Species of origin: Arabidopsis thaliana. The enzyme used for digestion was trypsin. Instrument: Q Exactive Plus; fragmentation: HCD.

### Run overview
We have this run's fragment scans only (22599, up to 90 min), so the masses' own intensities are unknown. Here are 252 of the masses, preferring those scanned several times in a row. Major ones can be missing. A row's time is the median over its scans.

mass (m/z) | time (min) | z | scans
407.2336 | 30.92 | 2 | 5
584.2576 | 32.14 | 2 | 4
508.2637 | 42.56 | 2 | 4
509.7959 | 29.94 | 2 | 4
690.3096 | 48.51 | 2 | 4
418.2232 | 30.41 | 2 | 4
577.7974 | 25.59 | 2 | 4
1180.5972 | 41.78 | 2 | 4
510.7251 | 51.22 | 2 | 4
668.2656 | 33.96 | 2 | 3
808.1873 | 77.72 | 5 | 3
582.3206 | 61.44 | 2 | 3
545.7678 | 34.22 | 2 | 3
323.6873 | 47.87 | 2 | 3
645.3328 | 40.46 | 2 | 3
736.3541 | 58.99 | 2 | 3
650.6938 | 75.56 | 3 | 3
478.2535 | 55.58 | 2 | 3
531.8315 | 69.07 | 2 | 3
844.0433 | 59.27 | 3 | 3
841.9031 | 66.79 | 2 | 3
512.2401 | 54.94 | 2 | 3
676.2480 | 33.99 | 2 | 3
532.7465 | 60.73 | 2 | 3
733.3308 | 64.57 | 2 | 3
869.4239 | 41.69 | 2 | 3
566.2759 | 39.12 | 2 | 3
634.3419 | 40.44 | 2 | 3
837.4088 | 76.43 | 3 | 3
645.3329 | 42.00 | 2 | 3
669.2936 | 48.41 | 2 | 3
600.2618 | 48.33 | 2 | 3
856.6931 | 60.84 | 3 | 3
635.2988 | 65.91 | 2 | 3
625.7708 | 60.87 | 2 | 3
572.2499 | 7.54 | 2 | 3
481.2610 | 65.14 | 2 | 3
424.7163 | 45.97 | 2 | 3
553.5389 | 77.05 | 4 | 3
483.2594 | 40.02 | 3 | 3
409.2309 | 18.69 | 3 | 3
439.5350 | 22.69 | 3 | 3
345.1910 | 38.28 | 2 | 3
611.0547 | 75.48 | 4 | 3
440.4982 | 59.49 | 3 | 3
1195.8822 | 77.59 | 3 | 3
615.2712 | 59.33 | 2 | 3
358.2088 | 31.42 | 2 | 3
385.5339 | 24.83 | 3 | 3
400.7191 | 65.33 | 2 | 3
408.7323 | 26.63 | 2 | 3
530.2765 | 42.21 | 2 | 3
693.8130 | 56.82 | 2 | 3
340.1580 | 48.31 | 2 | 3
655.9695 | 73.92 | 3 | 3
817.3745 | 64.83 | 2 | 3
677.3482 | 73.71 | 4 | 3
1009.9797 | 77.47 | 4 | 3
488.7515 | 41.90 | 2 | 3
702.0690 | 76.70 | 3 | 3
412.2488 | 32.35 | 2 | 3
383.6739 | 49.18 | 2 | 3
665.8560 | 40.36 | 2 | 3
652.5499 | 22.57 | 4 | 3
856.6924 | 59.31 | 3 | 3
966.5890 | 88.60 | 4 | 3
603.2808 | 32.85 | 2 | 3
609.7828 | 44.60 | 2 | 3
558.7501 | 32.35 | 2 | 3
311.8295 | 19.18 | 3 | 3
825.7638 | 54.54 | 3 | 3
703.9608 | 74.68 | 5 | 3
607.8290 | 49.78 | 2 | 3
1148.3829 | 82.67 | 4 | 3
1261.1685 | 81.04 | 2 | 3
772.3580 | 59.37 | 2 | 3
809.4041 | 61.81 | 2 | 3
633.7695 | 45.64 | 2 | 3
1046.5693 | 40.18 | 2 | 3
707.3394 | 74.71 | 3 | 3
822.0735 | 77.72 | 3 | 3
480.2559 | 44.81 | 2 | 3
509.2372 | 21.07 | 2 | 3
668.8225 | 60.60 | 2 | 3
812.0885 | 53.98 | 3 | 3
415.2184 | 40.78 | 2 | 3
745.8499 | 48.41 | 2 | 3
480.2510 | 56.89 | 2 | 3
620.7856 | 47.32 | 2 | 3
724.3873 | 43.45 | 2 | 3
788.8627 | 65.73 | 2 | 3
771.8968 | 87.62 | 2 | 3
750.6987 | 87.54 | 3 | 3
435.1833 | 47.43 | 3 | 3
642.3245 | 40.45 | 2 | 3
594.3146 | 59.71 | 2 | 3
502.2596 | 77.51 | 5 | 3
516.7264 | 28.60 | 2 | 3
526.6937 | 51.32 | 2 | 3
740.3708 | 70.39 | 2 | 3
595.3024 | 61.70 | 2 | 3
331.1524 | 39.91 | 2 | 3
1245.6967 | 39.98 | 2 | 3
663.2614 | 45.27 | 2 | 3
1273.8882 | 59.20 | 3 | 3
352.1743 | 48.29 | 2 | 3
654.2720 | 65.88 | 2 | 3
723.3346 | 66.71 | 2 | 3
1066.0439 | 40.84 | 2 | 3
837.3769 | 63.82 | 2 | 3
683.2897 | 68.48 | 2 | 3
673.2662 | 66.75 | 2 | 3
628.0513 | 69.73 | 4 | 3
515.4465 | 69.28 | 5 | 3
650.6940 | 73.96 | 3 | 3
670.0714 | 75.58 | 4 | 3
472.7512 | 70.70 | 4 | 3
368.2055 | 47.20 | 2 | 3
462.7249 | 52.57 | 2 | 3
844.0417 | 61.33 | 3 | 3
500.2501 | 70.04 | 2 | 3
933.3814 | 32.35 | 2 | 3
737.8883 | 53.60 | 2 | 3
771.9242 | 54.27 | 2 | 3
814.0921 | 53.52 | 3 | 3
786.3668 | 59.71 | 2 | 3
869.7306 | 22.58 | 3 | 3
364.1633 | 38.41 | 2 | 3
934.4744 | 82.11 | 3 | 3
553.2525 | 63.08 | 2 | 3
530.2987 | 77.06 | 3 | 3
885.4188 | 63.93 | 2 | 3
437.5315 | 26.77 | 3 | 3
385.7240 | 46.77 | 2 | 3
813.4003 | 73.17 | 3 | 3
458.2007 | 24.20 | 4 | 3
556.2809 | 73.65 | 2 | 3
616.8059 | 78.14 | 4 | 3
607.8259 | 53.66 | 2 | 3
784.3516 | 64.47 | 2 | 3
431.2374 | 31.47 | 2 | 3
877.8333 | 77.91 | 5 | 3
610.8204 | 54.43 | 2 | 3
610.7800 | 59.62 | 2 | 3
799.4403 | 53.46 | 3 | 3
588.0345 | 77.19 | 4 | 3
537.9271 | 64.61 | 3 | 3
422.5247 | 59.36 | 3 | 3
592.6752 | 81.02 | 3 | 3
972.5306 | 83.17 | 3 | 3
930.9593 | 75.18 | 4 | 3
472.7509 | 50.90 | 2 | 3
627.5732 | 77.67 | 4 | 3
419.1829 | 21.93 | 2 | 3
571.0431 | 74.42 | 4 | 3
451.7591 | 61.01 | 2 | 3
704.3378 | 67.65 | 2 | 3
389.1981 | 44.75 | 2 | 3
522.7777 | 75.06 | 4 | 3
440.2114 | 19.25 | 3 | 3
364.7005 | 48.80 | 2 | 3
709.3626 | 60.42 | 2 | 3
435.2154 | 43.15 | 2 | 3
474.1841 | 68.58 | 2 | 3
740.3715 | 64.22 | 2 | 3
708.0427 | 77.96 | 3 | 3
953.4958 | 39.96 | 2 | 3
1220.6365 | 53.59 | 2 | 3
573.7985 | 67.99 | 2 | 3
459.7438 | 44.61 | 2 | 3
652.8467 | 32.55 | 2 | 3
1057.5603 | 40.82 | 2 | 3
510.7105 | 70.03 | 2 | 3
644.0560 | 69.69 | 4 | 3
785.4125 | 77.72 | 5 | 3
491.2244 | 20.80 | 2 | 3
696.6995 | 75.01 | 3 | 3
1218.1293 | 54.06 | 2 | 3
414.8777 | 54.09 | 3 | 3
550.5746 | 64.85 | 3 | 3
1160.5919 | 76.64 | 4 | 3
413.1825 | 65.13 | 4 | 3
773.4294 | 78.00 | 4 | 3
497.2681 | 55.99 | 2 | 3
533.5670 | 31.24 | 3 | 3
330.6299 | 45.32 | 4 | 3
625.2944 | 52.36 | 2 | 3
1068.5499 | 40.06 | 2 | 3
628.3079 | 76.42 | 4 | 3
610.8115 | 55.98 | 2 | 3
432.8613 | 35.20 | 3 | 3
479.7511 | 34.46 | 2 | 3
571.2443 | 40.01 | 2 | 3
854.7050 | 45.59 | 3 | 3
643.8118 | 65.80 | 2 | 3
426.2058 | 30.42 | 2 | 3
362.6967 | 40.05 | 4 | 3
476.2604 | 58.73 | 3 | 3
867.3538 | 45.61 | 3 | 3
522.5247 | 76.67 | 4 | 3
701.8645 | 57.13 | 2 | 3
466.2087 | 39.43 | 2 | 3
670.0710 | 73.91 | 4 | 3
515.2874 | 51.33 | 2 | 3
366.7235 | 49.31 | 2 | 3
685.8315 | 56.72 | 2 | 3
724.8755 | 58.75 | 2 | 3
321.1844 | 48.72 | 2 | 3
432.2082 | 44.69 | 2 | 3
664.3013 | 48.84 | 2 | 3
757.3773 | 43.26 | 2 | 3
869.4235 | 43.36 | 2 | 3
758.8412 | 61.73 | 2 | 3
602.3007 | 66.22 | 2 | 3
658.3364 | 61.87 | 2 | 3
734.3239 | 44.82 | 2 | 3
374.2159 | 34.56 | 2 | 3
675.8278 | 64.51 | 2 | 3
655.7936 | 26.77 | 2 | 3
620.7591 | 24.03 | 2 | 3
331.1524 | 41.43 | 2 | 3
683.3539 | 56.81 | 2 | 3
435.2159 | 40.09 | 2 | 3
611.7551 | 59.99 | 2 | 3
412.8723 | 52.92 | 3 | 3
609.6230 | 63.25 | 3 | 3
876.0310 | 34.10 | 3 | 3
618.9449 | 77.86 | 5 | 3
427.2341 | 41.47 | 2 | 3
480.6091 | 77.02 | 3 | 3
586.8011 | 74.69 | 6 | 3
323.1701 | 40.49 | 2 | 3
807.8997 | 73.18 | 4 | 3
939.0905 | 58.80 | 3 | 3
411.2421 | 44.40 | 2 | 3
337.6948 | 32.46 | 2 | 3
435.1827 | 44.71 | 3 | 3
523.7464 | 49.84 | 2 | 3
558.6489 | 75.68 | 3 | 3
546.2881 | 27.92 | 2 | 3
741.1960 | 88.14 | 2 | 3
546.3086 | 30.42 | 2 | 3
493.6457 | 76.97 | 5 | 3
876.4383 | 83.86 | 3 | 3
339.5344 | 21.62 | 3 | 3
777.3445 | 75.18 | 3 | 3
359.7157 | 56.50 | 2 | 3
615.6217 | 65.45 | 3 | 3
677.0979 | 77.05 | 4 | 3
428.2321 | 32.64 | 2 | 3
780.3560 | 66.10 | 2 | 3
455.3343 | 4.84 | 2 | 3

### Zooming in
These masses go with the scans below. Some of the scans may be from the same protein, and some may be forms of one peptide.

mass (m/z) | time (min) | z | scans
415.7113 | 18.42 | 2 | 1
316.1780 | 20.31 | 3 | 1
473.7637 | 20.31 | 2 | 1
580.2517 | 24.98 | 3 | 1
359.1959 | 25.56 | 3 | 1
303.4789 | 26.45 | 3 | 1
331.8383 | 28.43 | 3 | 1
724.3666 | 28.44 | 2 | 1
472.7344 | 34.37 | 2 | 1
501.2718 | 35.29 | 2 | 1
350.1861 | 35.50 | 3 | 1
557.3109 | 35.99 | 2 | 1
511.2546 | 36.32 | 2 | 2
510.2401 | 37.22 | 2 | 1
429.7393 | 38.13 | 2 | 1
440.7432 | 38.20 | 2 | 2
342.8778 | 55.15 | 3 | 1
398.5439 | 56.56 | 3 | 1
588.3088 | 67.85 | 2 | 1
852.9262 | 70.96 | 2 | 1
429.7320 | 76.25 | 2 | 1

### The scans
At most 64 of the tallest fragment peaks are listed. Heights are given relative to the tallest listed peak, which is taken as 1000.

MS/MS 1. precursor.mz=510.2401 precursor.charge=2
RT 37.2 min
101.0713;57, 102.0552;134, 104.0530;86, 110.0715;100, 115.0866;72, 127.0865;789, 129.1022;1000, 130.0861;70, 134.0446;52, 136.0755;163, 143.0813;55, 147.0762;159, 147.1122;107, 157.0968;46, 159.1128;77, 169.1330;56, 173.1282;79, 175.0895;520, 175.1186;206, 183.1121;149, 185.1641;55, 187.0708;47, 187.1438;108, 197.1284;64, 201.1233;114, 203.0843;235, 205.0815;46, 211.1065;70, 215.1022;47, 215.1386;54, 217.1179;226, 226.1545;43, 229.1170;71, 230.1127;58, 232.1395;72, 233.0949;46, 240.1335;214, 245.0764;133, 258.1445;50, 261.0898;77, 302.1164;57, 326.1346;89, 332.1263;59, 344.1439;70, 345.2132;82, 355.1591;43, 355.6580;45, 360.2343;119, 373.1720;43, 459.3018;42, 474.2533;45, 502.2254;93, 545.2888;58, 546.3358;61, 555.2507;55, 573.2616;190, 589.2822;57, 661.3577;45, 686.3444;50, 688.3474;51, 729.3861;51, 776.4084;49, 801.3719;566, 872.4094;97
Suggested sequence: AMEVDEKPT
Conf.: very high, 99%
Source protein: 26S proteasome regulatory subunit 6A homolog A (RPT5A, Q9SEI2) (or a close relative)
Assignments: y1-H2O 102.0552 | M immonium 104.0530 | a2 175.0895 | b2 203.0843 | y2 217.1179 | y4-NH3 2+ 229.1170 | b3 332.1263 | y3 345.2132 | y4 474.2533 | y5 589.2822 | y6 688.3474

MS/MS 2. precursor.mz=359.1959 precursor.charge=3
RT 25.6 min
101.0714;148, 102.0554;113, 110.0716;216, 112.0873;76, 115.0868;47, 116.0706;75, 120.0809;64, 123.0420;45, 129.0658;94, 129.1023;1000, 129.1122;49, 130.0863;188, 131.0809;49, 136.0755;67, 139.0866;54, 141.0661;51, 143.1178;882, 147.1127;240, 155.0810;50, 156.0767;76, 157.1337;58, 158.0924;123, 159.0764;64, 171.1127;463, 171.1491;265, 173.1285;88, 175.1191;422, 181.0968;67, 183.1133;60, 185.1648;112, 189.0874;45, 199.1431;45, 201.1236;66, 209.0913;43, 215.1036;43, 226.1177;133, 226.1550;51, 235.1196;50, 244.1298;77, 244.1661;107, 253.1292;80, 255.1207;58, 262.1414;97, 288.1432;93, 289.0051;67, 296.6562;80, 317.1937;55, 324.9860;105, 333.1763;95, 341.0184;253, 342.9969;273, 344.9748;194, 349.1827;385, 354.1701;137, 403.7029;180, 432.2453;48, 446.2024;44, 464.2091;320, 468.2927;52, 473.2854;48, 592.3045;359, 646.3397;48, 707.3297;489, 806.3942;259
Suggested sequence: VAVVDKDSSR
Conf.: very high, 99%
Source protein: DEK domain-containing chromatin-associated protein 4 (DEK4, F4K4Y5)
Assignments: R-NH3 immonium 112.0873 | R immonium 129.1122 | a2 143.1178 | y1-NH3 158.0924 | b2 171.1127 | internal VV-CO 171.1491 | y1 175.1191 | internal VV 199.1431 | internal VD 215.1036 | internal DK 244.1298 | y5-NH3 2+ 288.1432 | y5 2+ 296.6562 | y3 349.1827 | y6 2+ 354.1701 | y7 2+ 403.7029 | y4-H2O 446.2024 | y4 464.2091 | y5 592.3045 | y6 707.3297 | y7 806.3942

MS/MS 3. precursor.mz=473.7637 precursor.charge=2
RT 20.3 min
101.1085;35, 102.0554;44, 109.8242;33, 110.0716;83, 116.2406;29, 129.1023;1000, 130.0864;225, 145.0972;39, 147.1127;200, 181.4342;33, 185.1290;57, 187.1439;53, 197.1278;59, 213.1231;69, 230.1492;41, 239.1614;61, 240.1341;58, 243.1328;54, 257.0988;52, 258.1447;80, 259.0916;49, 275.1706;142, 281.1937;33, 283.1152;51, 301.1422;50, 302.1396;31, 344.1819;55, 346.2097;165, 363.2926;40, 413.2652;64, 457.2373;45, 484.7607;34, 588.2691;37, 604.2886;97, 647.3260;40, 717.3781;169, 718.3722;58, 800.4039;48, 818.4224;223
Suggested sequence: KTLEEAGAK
Conf.: very high, 99%
Source protein: Large ribosomal subunit protein bL12cz (RPL12A, P36210) (or a close relative)
Assignments: a1 101.1085 | E immonium 102.0554 | y1-H2O 129.1023 | y1-NH3 130.0864 | y1 147.1127 | b2-NH3 213.1231 | b2 230.1492 | internal LE 243.1328 | y3-NH3 258.1447 | internal EE 259.0916 | y3 275.1706 | internal TLE 344.1819 | y4 346.2097 | y5-H2O 457.2373 | y6 604.2886 | y7 717.3781 | b8 800.4039 | y8 818.4224

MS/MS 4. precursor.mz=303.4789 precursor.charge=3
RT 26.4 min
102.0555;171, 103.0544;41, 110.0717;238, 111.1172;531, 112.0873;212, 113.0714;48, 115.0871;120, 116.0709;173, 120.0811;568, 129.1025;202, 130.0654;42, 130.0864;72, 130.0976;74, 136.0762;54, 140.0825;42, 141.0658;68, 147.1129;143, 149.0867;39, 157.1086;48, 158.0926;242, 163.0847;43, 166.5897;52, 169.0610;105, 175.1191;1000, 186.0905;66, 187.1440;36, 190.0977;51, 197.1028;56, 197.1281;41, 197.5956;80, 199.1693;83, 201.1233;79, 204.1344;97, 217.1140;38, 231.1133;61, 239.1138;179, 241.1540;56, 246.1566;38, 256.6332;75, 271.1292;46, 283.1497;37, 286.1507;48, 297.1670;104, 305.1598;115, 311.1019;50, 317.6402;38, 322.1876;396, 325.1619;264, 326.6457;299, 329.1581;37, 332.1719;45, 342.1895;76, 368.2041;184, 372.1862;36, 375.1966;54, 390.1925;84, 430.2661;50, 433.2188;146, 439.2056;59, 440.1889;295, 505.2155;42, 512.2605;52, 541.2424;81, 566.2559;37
Suggested sequence: EGRDEFR
Conf.: very high, 98%
Source protein: Nitrilase 1 (NIT1, P32961) (or a close relative)
Assignments: a1 102.0555 | R-NH3 immonium 112.0873 | F immonium 120.0811 | y1-H2O 157.1086 | y1-NH3 158.0926 | b3-H2O 2+ 163.0847 | b2-H2O 169.0610 | y1 175.1191 | y3-H2O 2+ 217.1140 | y2-NH3 305.1598 | y2 322.1876 | b3-H2O 325.1619 | internal GRD 329.1581 | y6 2+ 390.1925 | y3-H2O 433.2188 | b4-H2O 440.1889 | y4 566.2559

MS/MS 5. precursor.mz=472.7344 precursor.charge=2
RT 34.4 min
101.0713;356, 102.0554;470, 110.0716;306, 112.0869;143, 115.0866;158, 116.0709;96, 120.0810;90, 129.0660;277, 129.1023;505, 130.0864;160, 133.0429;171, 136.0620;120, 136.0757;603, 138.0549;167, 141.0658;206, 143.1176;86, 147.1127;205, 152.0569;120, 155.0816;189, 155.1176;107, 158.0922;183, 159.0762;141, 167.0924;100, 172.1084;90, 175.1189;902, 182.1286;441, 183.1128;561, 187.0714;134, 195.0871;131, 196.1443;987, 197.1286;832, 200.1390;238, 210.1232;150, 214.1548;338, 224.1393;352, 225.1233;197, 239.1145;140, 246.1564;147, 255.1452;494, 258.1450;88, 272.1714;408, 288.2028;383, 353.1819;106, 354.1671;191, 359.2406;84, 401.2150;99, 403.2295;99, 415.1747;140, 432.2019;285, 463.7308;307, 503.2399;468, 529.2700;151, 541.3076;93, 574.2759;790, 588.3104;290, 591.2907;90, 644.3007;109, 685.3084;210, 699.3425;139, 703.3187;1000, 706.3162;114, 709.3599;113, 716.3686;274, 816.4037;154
Suggested sequence: QLEAAC(cam)PR
Conf.: very high, 99%
Source protein: Peroxidase 44 (PER44, Q93V93)
Assignments: a1 101.0713 | E immonium 102.0554 | R-NH3 immonium 112.0869 | C(cam) immonium 133.0429 | y1-NH3 158.0922 | y1 175.1189 | a2 214.1548 | b2-H2O 224.1393 | b2-NH3 225.1233 | y2-NH3 255.1452 | y2 272.1714 | b3-H2O 353.1819 | b3-NH3 354.1671 | y3-NH3 415.1747 | y3 432.2019 | precursor-H2O 2+ 463.7308 | y4 503.2399 | y5 574.2759 | y6-H2O 685.3084 | y6 703.3187 | y7 816.4037

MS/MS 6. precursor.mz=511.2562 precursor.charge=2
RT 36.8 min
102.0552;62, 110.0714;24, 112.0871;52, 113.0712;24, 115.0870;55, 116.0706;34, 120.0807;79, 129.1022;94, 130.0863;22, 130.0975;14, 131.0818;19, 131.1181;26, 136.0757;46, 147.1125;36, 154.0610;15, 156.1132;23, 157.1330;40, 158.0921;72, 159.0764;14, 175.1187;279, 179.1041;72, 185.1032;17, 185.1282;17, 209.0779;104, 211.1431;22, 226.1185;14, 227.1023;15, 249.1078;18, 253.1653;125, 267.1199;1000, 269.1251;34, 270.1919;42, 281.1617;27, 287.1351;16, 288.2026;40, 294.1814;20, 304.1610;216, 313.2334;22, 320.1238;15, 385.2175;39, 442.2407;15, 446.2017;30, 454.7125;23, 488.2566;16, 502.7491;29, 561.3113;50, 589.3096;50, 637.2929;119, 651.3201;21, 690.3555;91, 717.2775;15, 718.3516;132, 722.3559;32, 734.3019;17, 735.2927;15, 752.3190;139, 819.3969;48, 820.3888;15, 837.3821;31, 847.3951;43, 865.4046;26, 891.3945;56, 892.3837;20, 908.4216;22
Suggested sequence: IRDGFEER
Conf.: very high, 99%
Source protein: Small ribosomal subunit protein uS5c (rps5, P93014)
Assignments: E immonium 102.0552 | R-NH3 immonium 112.0871 | F immonium 120.0807 | y1-NH3 158.0921 | y1 175.1187 | b2-NH3 253.1653 | b2 270.1919 | y2-NH3 287.1351 | y2 304.1610 | internal DGF 320.1238 | b3 385.2175 | b4 442.2407 | y7-NH3 2+ 446.2017 | y7 2+ 454.7125 | a5 561.3113 | b5 589.3096 | y5 637.2929 | a6 690.3555 | b6 718.3516 | y6-H2O 734.3019 | y6-NH3 735.2927 | y6 752.3190 | a7 819.3969 | b7 847.3951 | y7-NH3 891.3945 | y7 908.4216

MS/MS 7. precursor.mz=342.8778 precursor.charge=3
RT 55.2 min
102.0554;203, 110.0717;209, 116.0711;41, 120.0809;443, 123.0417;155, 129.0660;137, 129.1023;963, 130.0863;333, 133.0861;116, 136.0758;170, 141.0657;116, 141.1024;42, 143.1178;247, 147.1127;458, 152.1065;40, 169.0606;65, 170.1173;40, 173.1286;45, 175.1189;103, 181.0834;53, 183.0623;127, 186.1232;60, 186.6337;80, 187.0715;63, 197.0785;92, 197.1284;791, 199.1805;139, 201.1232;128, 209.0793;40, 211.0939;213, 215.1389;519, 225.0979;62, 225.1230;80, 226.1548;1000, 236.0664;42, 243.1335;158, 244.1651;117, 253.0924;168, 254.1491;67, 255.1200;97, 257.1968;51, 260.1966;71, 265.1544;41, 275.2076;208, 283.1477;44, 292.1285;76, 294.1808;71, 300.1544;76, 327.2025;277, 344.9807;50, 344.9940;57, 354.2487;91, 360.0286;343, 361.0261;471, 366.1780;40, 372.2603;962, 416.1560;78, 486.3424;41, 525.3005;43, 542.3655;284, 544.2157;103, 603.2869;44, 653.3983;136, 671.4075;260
Suggested sequence: ELIEGLPKK
Conf.: very high, 99%
Source protein: Large ribosomal subunit protein bL12cz (RPL12A, P36210) (or a close relative)
Assignments: a1 102.0554 | y1-H2O 129.1023 | y1-NH3 130.0863 | y1 147.1127 | y3 2+ 186.6337 | a2 215.1389 | b2-H2O 225.1230 | b2 243.1335 | y2-H2O 257.1968 | y2 275.2076 | internal IEG 300.1544 | y6-H2O 2+ 327.2025 | y3-H2O 354.2487 | y3 372.2603 | y5 542.3655 | y6-H2O 653.3983 | y6 671.4075

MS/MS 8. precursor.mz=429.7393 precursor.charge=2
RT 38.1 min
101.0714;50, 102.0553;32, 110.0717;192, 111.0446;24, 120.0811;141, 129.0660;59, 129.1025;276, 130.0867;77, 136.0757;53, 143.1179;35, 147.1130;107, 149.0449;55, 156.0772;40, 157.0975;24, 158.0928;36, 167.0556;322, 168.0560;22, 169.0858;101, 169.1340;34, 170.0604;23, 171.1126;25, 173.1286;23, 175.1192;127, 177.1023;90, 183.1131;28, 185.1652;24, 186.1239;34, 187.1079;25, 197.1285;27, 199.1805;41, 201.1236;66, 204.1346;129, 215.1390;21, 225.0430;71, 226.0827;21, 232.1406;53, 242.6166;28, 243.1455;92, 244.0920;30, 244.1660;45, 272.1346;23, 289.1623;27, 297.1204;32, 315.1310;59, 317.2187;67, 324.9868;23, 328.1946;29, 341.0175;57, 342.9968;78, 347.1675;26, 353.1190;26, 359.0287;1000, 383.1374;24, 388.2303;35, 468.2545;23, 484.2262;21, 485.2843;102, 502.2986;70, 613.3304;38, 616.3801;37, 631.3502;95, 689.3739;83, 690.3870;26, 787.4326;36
Suggested sequence: AGVENALGK
Conf.: very high, 99%
Source protein: Small ribosomal subunit protein uS5c (rps5, P93014)
Assignments: a2 101.0714 | E immonium 102.0553 | b2 129.0660 | y1-H2O 129.1025 | y1-NH3 130.0867 | y1 147.1130 | y2-H2O 186.1239 | y2-NH3 187.1079 | y2 204.1346 | y3 317.2187 | y5 502.2986 | y6-H2O 613.3304 | y8 787.4326

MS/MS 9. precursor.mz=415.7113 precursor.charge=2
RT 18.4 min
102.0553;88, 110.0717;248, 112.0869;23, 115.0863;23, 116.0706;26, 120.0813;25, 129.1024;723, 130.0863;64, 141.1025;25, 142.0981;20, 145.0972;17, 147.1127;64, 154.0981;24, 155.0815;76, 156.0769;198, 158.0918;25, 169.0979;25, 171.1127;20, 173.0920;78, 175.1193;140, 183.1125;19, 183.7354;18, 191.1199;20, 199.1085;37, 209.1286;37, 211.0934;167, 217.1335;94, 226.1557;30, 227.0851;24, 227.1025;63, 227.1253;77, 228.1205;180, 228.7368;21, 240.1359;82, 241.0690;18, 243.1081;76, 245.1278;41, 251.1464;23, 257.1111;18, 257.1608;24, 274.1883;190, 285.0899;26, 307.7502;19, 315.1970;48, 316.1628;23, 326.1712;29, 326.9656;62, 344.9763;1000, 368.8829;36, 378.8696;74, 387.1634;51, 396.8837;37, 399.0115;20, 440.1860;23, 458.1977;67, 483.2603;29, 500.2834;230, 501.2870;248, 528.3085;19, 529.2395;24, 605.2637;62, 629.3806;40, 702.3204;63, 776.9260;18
Suggested sequence: KPFAGSSH
Conf.: very high, 99%
Source protein: Small ribosomal subunit protein uS12y (RPS23B, P49201)
Assignments: H immonium 110.0717 | F immonium 120.0813 | y1 156.0769 | b2-NH3 209.1286 | b2 226.1557 | y2 243.1081 | b5 2+ 251.1464 | y4 387.1634 | y5-H2O 440.1860 | y5 458.1977 | b5 501.2870 | y6 605.2637 | y7 702.3204

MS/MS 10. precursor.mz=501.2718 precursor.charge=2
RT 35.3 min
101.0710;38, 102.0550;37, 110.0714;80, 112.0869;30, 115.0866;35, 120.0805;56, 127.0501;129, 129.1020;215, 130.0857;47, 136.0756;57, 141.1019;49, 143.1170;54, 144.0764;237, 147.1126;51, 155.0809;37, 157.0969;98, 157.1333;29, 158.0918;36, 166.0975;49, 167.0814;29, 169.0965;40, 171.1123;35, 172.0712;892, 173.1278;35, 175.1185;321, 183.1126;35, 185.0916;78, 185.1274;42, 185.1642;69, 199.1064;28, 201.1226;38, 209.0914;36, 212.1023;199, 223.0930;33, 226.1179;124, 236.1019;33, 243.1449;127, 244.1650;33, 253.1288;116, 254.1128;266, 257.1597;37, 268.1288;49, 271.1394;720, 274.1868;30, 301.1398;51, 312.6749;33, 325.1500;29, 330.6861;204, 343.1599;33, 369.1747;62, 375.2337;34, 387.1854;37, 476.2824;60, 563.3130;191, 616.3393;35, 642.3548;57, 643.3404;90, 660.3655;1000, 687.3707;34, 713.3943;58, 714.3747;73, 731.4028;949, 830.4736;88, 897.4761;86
Suggested sequence: NGVAPSTTVR
Conf.: very high, 99%
Source protein: Nitrilase 1 (NIT1, P32961)
Assignments: R-NH3 immonium 112.0869 | internal GV-CO 129.1020 | internal AP-CO 141.1019 | internal VA-CO 143.1170 | a2 144.0764 | internal GV 157.0969 | y1-NH3 158.0918 | internal PS-H2O 167.0814 | internal AP 169.0965 | internal VA 171.1123 | b2 172.0712 | internal TV-CO 173.1278 | y1 175.1185 | internal TV-H2O 183.1126 | internal PS 185.0916 | internal TV 201.1226 | a3 243.1449 | b3-H2O 253.1288 | b3-NH3 254.1128 | y2-NH3 257.1597 | b3 271.1394 | y2 274.1868 | b4-NH3 325.1500 | y6 2+ 330.6861 | y3 375.2337 | internal PSTT 387.1854 | y4 476.2824 | y5 563.3130 | y6-H2O 642.3548 | y6-NH3 643.3404 | y6 660.3655 | y7-H2O 713.3943 | y7-NH3 714.3747 | y7 731.4028 | y8 830.4736

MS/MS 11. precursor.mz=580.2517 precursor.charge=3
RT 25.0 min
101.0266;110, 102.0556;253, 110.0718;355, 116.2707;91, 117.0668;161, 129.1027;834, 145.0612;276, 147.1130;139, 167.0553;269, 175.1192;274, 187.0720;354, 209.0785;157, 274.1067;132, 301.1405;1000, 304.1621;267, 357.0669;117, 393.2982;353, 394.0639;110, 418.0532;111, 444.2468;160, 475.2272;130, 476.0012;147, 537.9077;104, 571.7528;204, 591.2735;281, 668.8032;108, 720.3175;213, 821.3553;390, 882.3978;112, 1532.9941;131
Suggested sequence: SGEENSGEKTESAEER
Conf.: very high, 99%
Source protein: Probable methyltransferase PMT24 (At1g29470, Q6NPR7)
Assignments: E immonium 102.0556 | a2 117.0668 | b2 145.0612 | y1 175.1192 | b3 274.1067 | y2 304.1621 | y5 591.2735 | y12 2+ 668.8032 | y6 720.3175

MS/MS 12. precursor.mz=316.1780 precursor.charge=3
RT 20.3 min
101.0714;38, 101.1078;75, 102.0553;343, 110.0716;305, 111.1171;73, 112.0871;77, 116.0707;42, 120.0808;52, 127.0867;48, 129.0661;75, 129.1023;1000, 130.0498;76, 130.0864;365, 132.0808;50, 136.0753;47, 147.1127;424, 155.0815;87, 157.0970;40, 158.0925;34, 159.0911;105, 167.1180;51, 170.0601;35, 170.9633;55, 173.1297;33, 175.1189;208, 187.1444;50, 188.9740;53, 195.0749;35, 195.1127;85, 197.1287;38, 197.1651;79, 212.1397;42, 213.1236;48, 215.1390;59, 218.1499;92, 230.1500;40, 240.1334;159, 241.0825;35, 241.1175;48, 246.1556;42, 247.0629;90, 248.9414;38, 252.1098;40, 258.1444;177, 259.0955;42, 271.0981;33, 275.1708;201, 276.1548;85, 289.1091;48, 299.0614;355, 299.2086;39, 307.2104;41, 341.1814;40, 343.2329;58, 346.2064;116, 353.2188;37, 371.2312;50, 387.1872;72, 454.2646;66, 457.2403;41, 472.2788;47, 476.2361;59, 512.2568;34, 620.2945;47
Same neutral mass as scan 3, at another charge and at about the same time. Shared peaks include scan 3's b2, y1, y3 and y4.
Suggested sequence: KTLEEAGAK
Conf.: very high, 99%
Source protein: Large ribosomal subunit protein bL12cz (RPL12A, P36210) (or a close relative)
Assignments: a1 101.1078 | E immonium 102.0553 | y1-H2O 129.1023 | y1-NH3 130.0864 | y1 147.1127 | b2-H2O 212.1397 | b2-NH3 213.1236 | y2 218.1499 | b2 230.1500 | y3-NH3 258.1444 | y3 275.1708 | b3 343.2329 | y4 346.2064 | b4-H2O 454.2646 | y5-H2O 457.2403 | b4 472.2788

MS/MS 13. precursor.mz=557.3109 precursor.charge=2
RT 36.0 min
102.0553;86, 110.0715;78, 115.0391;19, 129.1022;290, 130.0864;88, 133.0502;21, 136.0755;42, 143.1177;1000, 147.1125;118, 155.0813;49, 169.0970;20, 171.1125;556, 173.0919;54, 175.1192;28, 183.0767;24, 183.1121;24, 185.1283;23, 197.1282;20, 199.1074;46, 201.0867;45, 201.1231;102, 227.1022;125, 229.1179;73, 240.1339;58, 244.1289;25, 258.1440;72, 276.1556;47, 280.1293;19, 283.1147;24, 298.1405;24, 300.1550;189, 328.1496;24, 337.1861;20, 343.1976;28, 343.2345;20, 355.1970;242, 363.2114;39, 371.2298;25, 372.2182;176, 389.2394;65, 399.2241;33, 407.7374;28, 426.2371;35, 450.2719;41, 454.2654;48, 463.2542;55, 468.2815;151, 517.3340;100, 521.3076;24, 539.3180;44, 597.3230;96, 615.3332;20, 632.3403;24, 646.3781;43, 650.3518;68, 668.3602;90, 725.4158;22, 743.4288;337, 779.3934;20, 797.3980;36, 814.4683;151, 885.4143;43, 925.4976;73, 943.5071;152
Suggested sequence: AVEAPEKIEK
Conf.: very high, 99%
Source protein: Large ribosomal subunit protein bL12cz (RPL12A, P36210) (or a close relative)
Assignments: E immonium 102.0553 | y1-H2O 129.1022 | y1-NH3 130.0864 | a2 143.1177 | y1 147.1125 | internal AP 169.0970 | b2 171.1125 | internal EA-CO 173.0919 | internal EA-H2O 183.0767 | internal PE-CO 199.1074 | internal EA 201.0867 | internal VE-CO 201.1231 | internal PE 227.1022 | internal VE 229.1179 | y2-H2O 258.1440 | y2 276.1556 | internal EAP-H2O 280.1293 | internal EAP 298.1405 | b3 300.1550 | internal PEK-H2O 337.1861 | internal PEK 355.1970 | y6-H2O 2+ 363.2114 | y3-H2O 371.2298 | y6 2+ 372.2182 | y3 389.2394 | y7-NH3 2+ 399.2241 | y7 2+ 407.7374 | internal APEK 426.2371 | y8-H2O 2+ 463.2542 | internal PEKI 468.2815 | y4 517.3340 | internal PEKIE 597.3230 | y5 646.3781 | y6-H2O 725.4158 | y6 743.4288 | y7 814.4683 | y8-H2O 925.4976 | y8 943.5071

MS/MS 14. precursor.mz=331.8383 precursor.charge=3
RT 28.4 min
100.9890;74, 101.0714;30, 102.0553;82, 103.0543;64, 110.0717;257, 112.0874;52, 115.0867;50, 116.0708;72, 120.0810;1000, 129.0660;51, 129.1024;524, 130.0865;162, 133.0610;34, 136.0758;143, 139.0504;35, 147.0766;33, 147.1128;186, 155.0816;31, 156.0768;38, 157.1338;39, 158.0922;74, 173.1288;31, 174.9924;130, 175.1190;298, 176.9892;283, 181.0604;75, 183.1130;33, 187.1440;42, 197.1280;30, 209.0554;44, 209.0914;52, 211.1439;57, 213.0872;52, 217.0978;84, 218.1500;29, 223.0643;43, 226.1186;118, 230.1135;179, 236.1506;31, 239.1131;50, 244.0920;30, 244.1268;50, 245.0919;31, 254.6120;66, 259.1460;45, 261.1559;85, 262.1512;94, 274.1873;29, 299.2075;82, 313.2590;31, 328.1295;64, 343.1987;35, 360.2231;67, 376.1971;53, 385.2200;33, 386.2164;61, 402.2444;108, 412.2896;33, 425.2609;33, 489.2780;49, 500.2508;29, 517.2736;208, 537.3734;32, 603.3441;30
Suggested sequence: ENFDKVNK
Conf.: moderate, 80%
Source protein: Eukaryotic translation initiation factor 3 subunit C (TIF3C1, O49160), if the peptide is right
Assignments: a1 102.0553 | F immonium 120.0810 | y1-H2O 129.1024 | y1-NH3 130.0865 | y1 147.1128 | y4-NH3 2+ 236.1506 | b2 244.0920 | y2-NH3 244.1268 | y2 261.1559 | y3-NH3 343.1987 | y3 360.2231 | y5 603.3441

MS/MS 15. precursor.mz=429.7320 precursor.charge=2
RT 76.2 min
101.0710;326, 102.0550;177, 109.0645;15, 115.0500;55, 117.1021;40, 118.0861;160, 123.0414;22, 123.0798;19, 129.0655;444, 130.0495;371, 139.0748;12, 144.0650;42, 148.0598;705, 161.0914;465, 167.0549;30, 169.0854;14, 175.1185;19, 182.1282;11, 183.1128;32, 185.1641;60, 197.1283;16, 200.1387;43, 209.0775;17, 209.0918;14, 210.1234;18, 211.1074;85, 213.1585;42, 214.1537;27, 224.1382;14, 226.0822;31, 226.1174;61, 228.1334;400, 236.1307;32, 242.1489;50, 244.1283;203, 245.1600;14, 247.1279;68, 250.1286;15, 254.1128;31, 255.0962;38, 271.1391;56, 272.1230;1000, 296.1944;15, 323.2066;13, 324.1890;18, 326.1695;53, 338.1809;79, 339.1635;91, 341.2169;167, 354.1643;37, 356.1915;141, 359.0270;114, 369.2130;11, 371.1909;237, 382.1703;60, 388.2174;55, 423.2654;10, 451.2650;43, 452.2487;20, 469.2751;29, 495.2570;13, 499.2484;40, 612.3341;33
Suggested sequence: QIQELVE
Conf.: moderate, 70%
Other possibilities: QIEQLVE (very low, 15%)
Source protein: 26S proteasome regulatory subunit 6A homolog A (RPT5A, Q9SEI2) (or a close relative), if the peptide is right
Assignments, assuming the first: a1 101.0710 | E immonium 102.0550 | y1-H2O 130.0495 | y1 148.0598 | a2 214.1537 | b2-H2O 224.1382 | b2 242.1489 | y2 247.1279 | internal IQE 371.1909 | b4 499.2484 | b5 612.3341

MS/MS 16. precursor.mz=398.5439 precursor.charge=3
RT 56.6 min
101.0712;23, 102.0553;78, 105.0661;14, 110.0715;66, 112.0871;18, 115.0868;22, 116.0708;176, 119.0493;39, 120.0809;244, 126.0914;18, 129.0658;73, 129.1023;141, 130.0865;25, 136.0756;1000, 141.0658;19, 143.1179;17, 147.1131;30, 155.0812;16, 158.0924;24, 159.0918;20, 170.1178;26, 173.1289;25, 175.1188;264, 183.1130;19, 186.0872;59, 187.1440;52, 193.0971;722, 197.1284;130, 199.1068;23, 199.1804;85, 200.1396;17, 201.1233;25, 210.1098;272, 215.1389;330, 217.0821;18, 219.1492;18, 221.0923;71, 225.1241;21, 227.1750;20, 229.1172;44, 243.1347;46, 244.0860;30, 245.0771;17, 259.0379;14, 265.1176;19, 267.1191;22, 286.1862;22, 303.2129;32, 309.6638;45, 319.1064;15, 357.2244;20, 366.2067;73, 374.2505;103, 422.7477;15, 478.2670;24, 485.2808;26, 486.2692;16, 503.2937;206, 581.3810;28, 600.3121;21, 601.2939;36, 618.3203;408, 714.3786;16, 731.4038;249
Suggested sequence: GYEIIDEAKR
Conf.: very high, 99%
Source protein: Peroxidase 44 (PER44, Q93V93)
Assignments: E immonium 102.0553 | R-NH3 immonium 112.0871 | Y immonium 136.0756 | y1-NH3 158.0924 | y1 175.1188 | a2 193.0971 | internal II-CO 199.1804 | internal AK 200.1396 | internal ID-CO 201.1233 | internal EI-CO 215.1389 | internal DE-CO 217.0821 | b2 221.0923 | internal EI-H2O 225.1241 | internal II 227.1750 | internal ID 229.1172 | internal EI 243.1347 | internal DE 245.0771 | y2-NH3 286.1862 | y2 303.2129 | y5 2+ 309.6638 | y3-NH3 357.2244 | y6 2+ 366.2067 | y3 374.2505 | y7 2+ 422.7477 | y8-H2O 2+ 478.2670 | y4-H2O 485.2808 | y4-NH3 486.2692 | y4 503.2937 | y5-H2O 600.3121 | y5-NH3 601.2939 | y5 618.3203 | y6-NH3 714.3786 | y6 731.4038

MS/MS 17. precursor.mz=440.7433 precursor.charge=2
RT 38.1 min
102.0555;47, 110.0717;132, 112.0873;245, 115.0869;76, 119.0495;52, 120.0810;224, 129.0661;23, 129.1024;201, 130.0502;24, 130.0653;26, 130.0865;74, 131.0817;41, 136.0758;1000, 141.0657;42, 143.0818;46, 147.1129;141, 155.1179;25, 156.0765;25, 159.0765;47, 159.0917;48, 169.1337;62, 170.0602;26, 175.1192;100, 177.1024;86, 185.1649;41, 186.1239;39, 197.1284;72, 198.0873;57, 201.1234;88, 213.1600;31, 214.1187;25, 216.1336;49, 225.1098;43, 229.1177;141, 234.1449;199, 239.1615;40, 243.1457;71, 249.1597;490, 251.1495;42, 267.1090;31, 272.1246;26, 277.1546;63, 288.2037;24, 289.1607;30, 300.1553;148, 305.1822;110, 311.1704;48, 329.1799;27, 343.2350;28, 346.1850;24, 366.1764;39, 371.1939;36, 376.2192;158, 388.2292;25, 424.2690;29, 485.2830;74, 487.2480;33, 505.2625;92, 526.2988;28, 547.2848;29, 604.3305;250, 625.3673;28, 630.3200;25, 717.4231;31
Suggested sequence: YIVEAASK
Conf.: very high, 99%
Source protein: Nitrilase 1 (NIT1, P32961)
Assignments: E immonium 102.0555 | internal AA-CO 115.0869 | y1-H2O 129.1024 | y1-NH3 130.0865 | internal AS-CO 131.0817 | Y immonium 136.0758 | internal AS-H2O 141.0657 | internal AA 143.0818 | y1 147.1129 | internal AS 159.0765 | internal IV-CO 185.1649 | internal VE-CO 201.1234 | internal IV 213.1600 | y2-H2O 216.1336 | internal VE 229.1177 | y2 234.1449 | a2 249.1597 | internal EAA 272.1246 | b2 277.1546 | internal VEA 300.1553 | y3 305.1822 | internal VEAA 371.1939 | b3 376.2192 | b4 505.2625 | y6 604.3305

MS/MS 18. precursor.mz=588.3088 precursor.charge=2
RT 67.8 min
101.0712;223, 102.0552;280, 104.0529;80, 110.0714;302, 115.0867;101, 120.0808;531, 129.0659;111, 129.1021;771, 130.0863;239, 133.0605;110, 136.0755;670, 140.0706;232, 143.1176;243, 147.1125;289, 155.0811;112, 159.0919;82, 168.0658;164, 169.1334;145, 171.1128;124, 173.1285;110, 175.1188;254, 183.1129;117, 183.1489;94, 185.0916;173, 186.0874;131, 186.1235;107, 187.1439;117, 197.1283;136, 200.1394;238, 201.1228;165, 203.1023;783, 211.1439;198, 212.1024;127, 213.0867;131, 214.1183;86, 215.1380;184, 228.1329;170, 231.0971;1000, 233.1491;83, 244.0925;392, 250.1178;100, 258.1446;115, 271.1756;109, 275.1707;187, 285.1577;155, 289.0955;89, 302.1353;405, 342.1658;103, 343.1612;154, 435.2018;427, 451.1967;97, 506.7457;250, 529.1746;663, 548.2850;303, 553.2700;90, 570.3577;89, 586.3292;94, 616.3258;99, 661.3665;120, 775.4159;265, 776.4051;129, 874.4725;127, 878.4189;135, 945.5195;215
Suggested sequence: TEAVNLLC(cam)GAK
Conf.: very high, 99%
Source protein: 26S proteasome non-ATPase regulatory subunit 4 homolog (RPN10, P55034)
Assignments: E immonium 102.0552 | y1-H2O 129.1021 | y1-NH3 130.0863 | y1 147.1125 | y2-H2O 200.1394 | y2-NH3 201.1228 | a2 203.1023 | b2-H2O 213.0867 | b2 231.0971 | y3-NH3 258.1446 | y3 275.1707 | internal AVN 285.1577 | internal C(cam)GA 289.0955 | b3 302.1353 | y4 435.2018 | y5 548.2850 | y6 661.3665 | y7 775.4159 | y8 874.4725 | y9 945.5195

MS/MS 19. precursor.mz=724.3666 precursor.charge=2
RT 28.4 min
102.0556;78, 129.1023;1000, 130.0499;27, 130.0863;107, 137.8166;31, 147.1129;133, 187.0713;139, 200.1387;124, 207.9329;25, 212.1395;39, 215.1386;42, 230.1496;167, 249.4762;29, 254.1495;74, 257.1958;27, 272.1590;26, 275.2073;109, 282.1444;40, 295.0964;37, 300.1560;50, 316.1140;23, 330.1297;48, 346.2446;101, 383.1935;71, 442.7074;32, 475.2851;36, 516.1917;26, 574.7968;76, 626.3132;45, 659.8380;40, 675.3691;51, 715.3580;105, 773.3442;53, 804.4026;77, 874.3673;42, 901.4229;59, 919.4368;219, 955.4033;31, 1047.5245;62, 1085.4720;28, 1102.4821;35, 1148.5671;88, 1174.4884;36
Suggested sequence: EGITKDEAEEAKK
Conf.: very high, 99%
Source protein: Large ribosomal subunit protein bL12cz (RPL12A, P36210) (or a close relative)
Assignments: a1 102.0556 | y1-H2O 129.1023 | y1-NH3 130.0863 | y1 147.1129 | b2 187.0713 | internal AK 200.1387 | internal TK-H2O 212.1395 | internal IT 215.1386 | internal TK 230.1496 | y2-H2O 257.1958 | a3 272.1590 | y2 275.2073 | b3-H2O 282.1444 | b3 300.1560 | internal DEA 316.1140 | internal EAE 330.1297 | y3 346.2446 | b4-H2O 383.1935 | y4 475.2851 | y10 2+ 574.7968 | b6-H2O 626.3132 | y12 2+ 659.8380 | y6 675.3691 | precursor-H2O 2+ 715.3580 | y7 804.4026 | y8-H2O 901.4229 | y8 919.4368 | y9 1047.5245 | b10-NH3 1085.4720 | b10 1102.4821 | y10 1148.5671

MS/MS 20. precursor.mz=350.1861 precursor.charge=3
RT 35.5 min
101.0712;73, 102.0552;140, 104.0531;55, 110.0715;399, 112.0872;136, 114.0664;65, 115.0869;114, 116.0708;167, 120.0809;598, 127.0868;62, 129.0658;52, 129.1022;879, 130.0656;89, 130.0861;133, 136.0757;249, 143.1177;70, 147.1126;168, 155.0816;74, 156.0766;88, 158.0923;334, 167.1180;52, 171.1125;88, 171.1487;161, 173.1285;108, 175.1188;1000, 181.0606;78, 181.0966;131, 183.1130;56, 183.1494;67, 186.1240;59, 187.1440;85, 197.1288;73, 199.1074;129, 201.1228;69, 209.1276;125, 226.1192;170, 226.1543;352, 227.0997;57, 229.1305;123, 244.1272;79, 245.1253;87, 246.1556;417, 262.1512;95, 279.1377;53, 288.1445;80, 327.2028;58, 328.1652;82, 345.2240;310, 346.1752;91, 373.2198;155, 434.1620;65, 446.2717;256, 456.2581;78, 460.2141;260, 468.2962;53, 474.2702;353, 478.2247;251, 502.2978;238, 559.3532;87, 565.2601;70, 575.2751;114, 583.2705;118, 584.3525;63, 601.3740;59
Suggested sequence: KPTFPESSR
Conf.: high, 85%
Source protein: Eukaryotic translation initiation factor 3 subunit C (TIF3C1, O49160)
Assignments: E immonium 102.0552 | R-NH3 immonium 112.0872 | F immonium 120.0809 | y1-NH3 158.0923 | y1 175.1188 | b2-NH3 209.1276 | b2 226.1543 | y2-NH3 245.1253 | y2 262.1512 | y5-H2O 2+ 279.1377 | y5 2+ 288.1445 | b3 327.2028 | internal PTF-H2O 328.1652 | internal PTF 346.1752 | b4-H2O 456.2581 | y4-H2O 460.2141 | b4 474.2702 | y4 478.2247 | y5 575.2751

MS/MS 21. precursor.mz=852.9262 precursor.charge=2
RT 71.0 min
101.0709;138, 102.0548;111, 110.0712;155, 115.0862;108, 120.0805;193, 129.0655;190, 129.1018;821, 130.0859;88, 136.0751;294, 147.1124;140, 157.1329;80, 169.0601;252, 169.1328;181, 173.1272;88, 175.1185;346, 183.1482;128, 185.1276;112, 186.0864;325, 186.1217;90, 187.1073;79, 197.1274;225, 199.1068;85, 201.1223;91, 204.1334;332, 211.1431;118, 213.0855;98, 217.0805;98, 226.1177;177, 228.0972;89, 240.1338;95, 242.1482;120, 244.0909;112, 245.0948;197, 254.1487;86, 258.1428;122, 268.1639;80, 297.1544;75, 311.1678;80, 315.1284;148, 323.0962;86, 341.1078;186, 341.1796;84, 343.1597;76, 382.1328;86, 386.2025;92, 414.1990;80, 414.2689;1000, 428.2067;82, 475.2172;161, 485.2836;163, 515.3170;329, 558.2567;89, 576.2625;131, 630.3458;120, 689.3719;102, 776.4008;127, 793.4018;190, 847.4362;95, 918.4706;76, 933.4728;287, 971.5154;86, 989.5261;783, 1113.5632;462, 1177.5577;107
Suggested sequence: GQGDGSTIPVYDTPIGK
Conf.: very high, 99%
Source protein: Nitrilase 1 (NIT1, P32961) (or a close relative)
Assignments: Q immonium 101.0709 | y1-H2O 129.1018 | y1-NH3 130.0859 | Y immonium 136.0751 | y1 147.1124 | b2-NH3 169.0601 | b2 186.0864 | y2-H2O 186.1217 | y2-NH3 187.1073 | y2 204.1334 | internal PIG 268.1639 | b4-NH3 341.1078 | y4 414.2689 | internal PVYD 475.2172 | y5 515.3170 | internal PVYDT 576.2625 | y6 630.3458 | y7 793.4018 | y9-H2O 971.5154 | y9 989.5261

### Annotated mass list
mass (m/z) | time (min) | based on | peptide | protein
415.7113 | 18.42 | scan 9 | KPFAGSSH | RPS23B
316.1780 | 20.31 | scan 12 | KTLEEAGAK | RPL12A (or a close relative)
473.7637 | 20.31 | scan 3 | KTLEEAGAK | RPL12A (or a close relative)
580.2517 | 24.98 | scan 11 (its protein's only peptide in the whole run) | SGEENSGEKTESAEER | At1g29470 (rests on one peptide)
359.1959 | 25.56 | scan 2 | VAVVDKDSSR | DEK4
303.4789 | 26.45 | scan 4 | EGRDEFR | NIT1 (or a close relative)
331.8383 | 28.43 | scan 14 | ENFDKVNK (uncertain) | TIF3C1, if the peptide is right
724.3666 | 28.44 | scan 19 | EGITKDEAEEAKK | RPL12A (or a close relative)
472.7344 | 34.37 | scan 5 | QLEAAC(cam)PR | PER44
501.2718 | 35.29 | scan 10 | NGVAPSTTVR | NIT1
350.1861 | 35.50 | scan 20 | KPTFPESSR | TIF3C1
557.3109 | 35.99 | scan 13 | AVEAPEKIEK | RPL12A (or a close relative)
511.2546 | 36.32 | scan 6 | IRDGFEER | rps5
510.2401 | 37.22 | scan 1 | AMEVDEKPT | RPT5A (or a close relative)
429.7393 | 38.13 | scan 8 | AGVENALGK | rps5
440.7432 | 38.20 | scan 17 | YIVEAASK | NIT1
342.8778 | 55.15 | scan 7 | ELIEGLPKK | RPL12A (or a close relative)
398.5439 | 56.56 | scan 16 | GYEIIDEAKR | PER44
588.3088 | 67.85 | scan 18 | TEAVNLLC(cam)GAK | RPN10
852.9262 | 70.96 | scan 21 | GQGDGSTIPVYDTPIGK | NIT1 (or a close relative)
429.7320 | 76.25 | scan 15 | QIQELVE (uncertain) | RPT5A (or a close relative), if the peptide is right

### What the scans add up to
- Scans 3, 7, 12, 13 and 19: 4 peptides of Large ribosomal subunit protein bL12cz (RPL12A, P36210). These scans cover residues 59-68, 156-164 and 167-187 of its 191 residues. Each could also come from a close relative.
- Scans 4, 10, 17 and 21: 4 peptides of Nitrilase 1 (NIT1, P32961). These scans cover residues 17-26, 49-56, 87-93 and 164-180 of its 346 residues. 2 of the peptides could also come from a close relative.
- Scans 5 and 16: 2 peptides of Peroxidase 44 (PER44, Q93V93). These scans cover residues 95-112 of its 310 residues.
- Scans 6 and 8: 2 peptides of Small ribosomal subunit protein uS5c (rps5, P93014). These scans cover residues 143-150 and 255-263 of its 303 residues.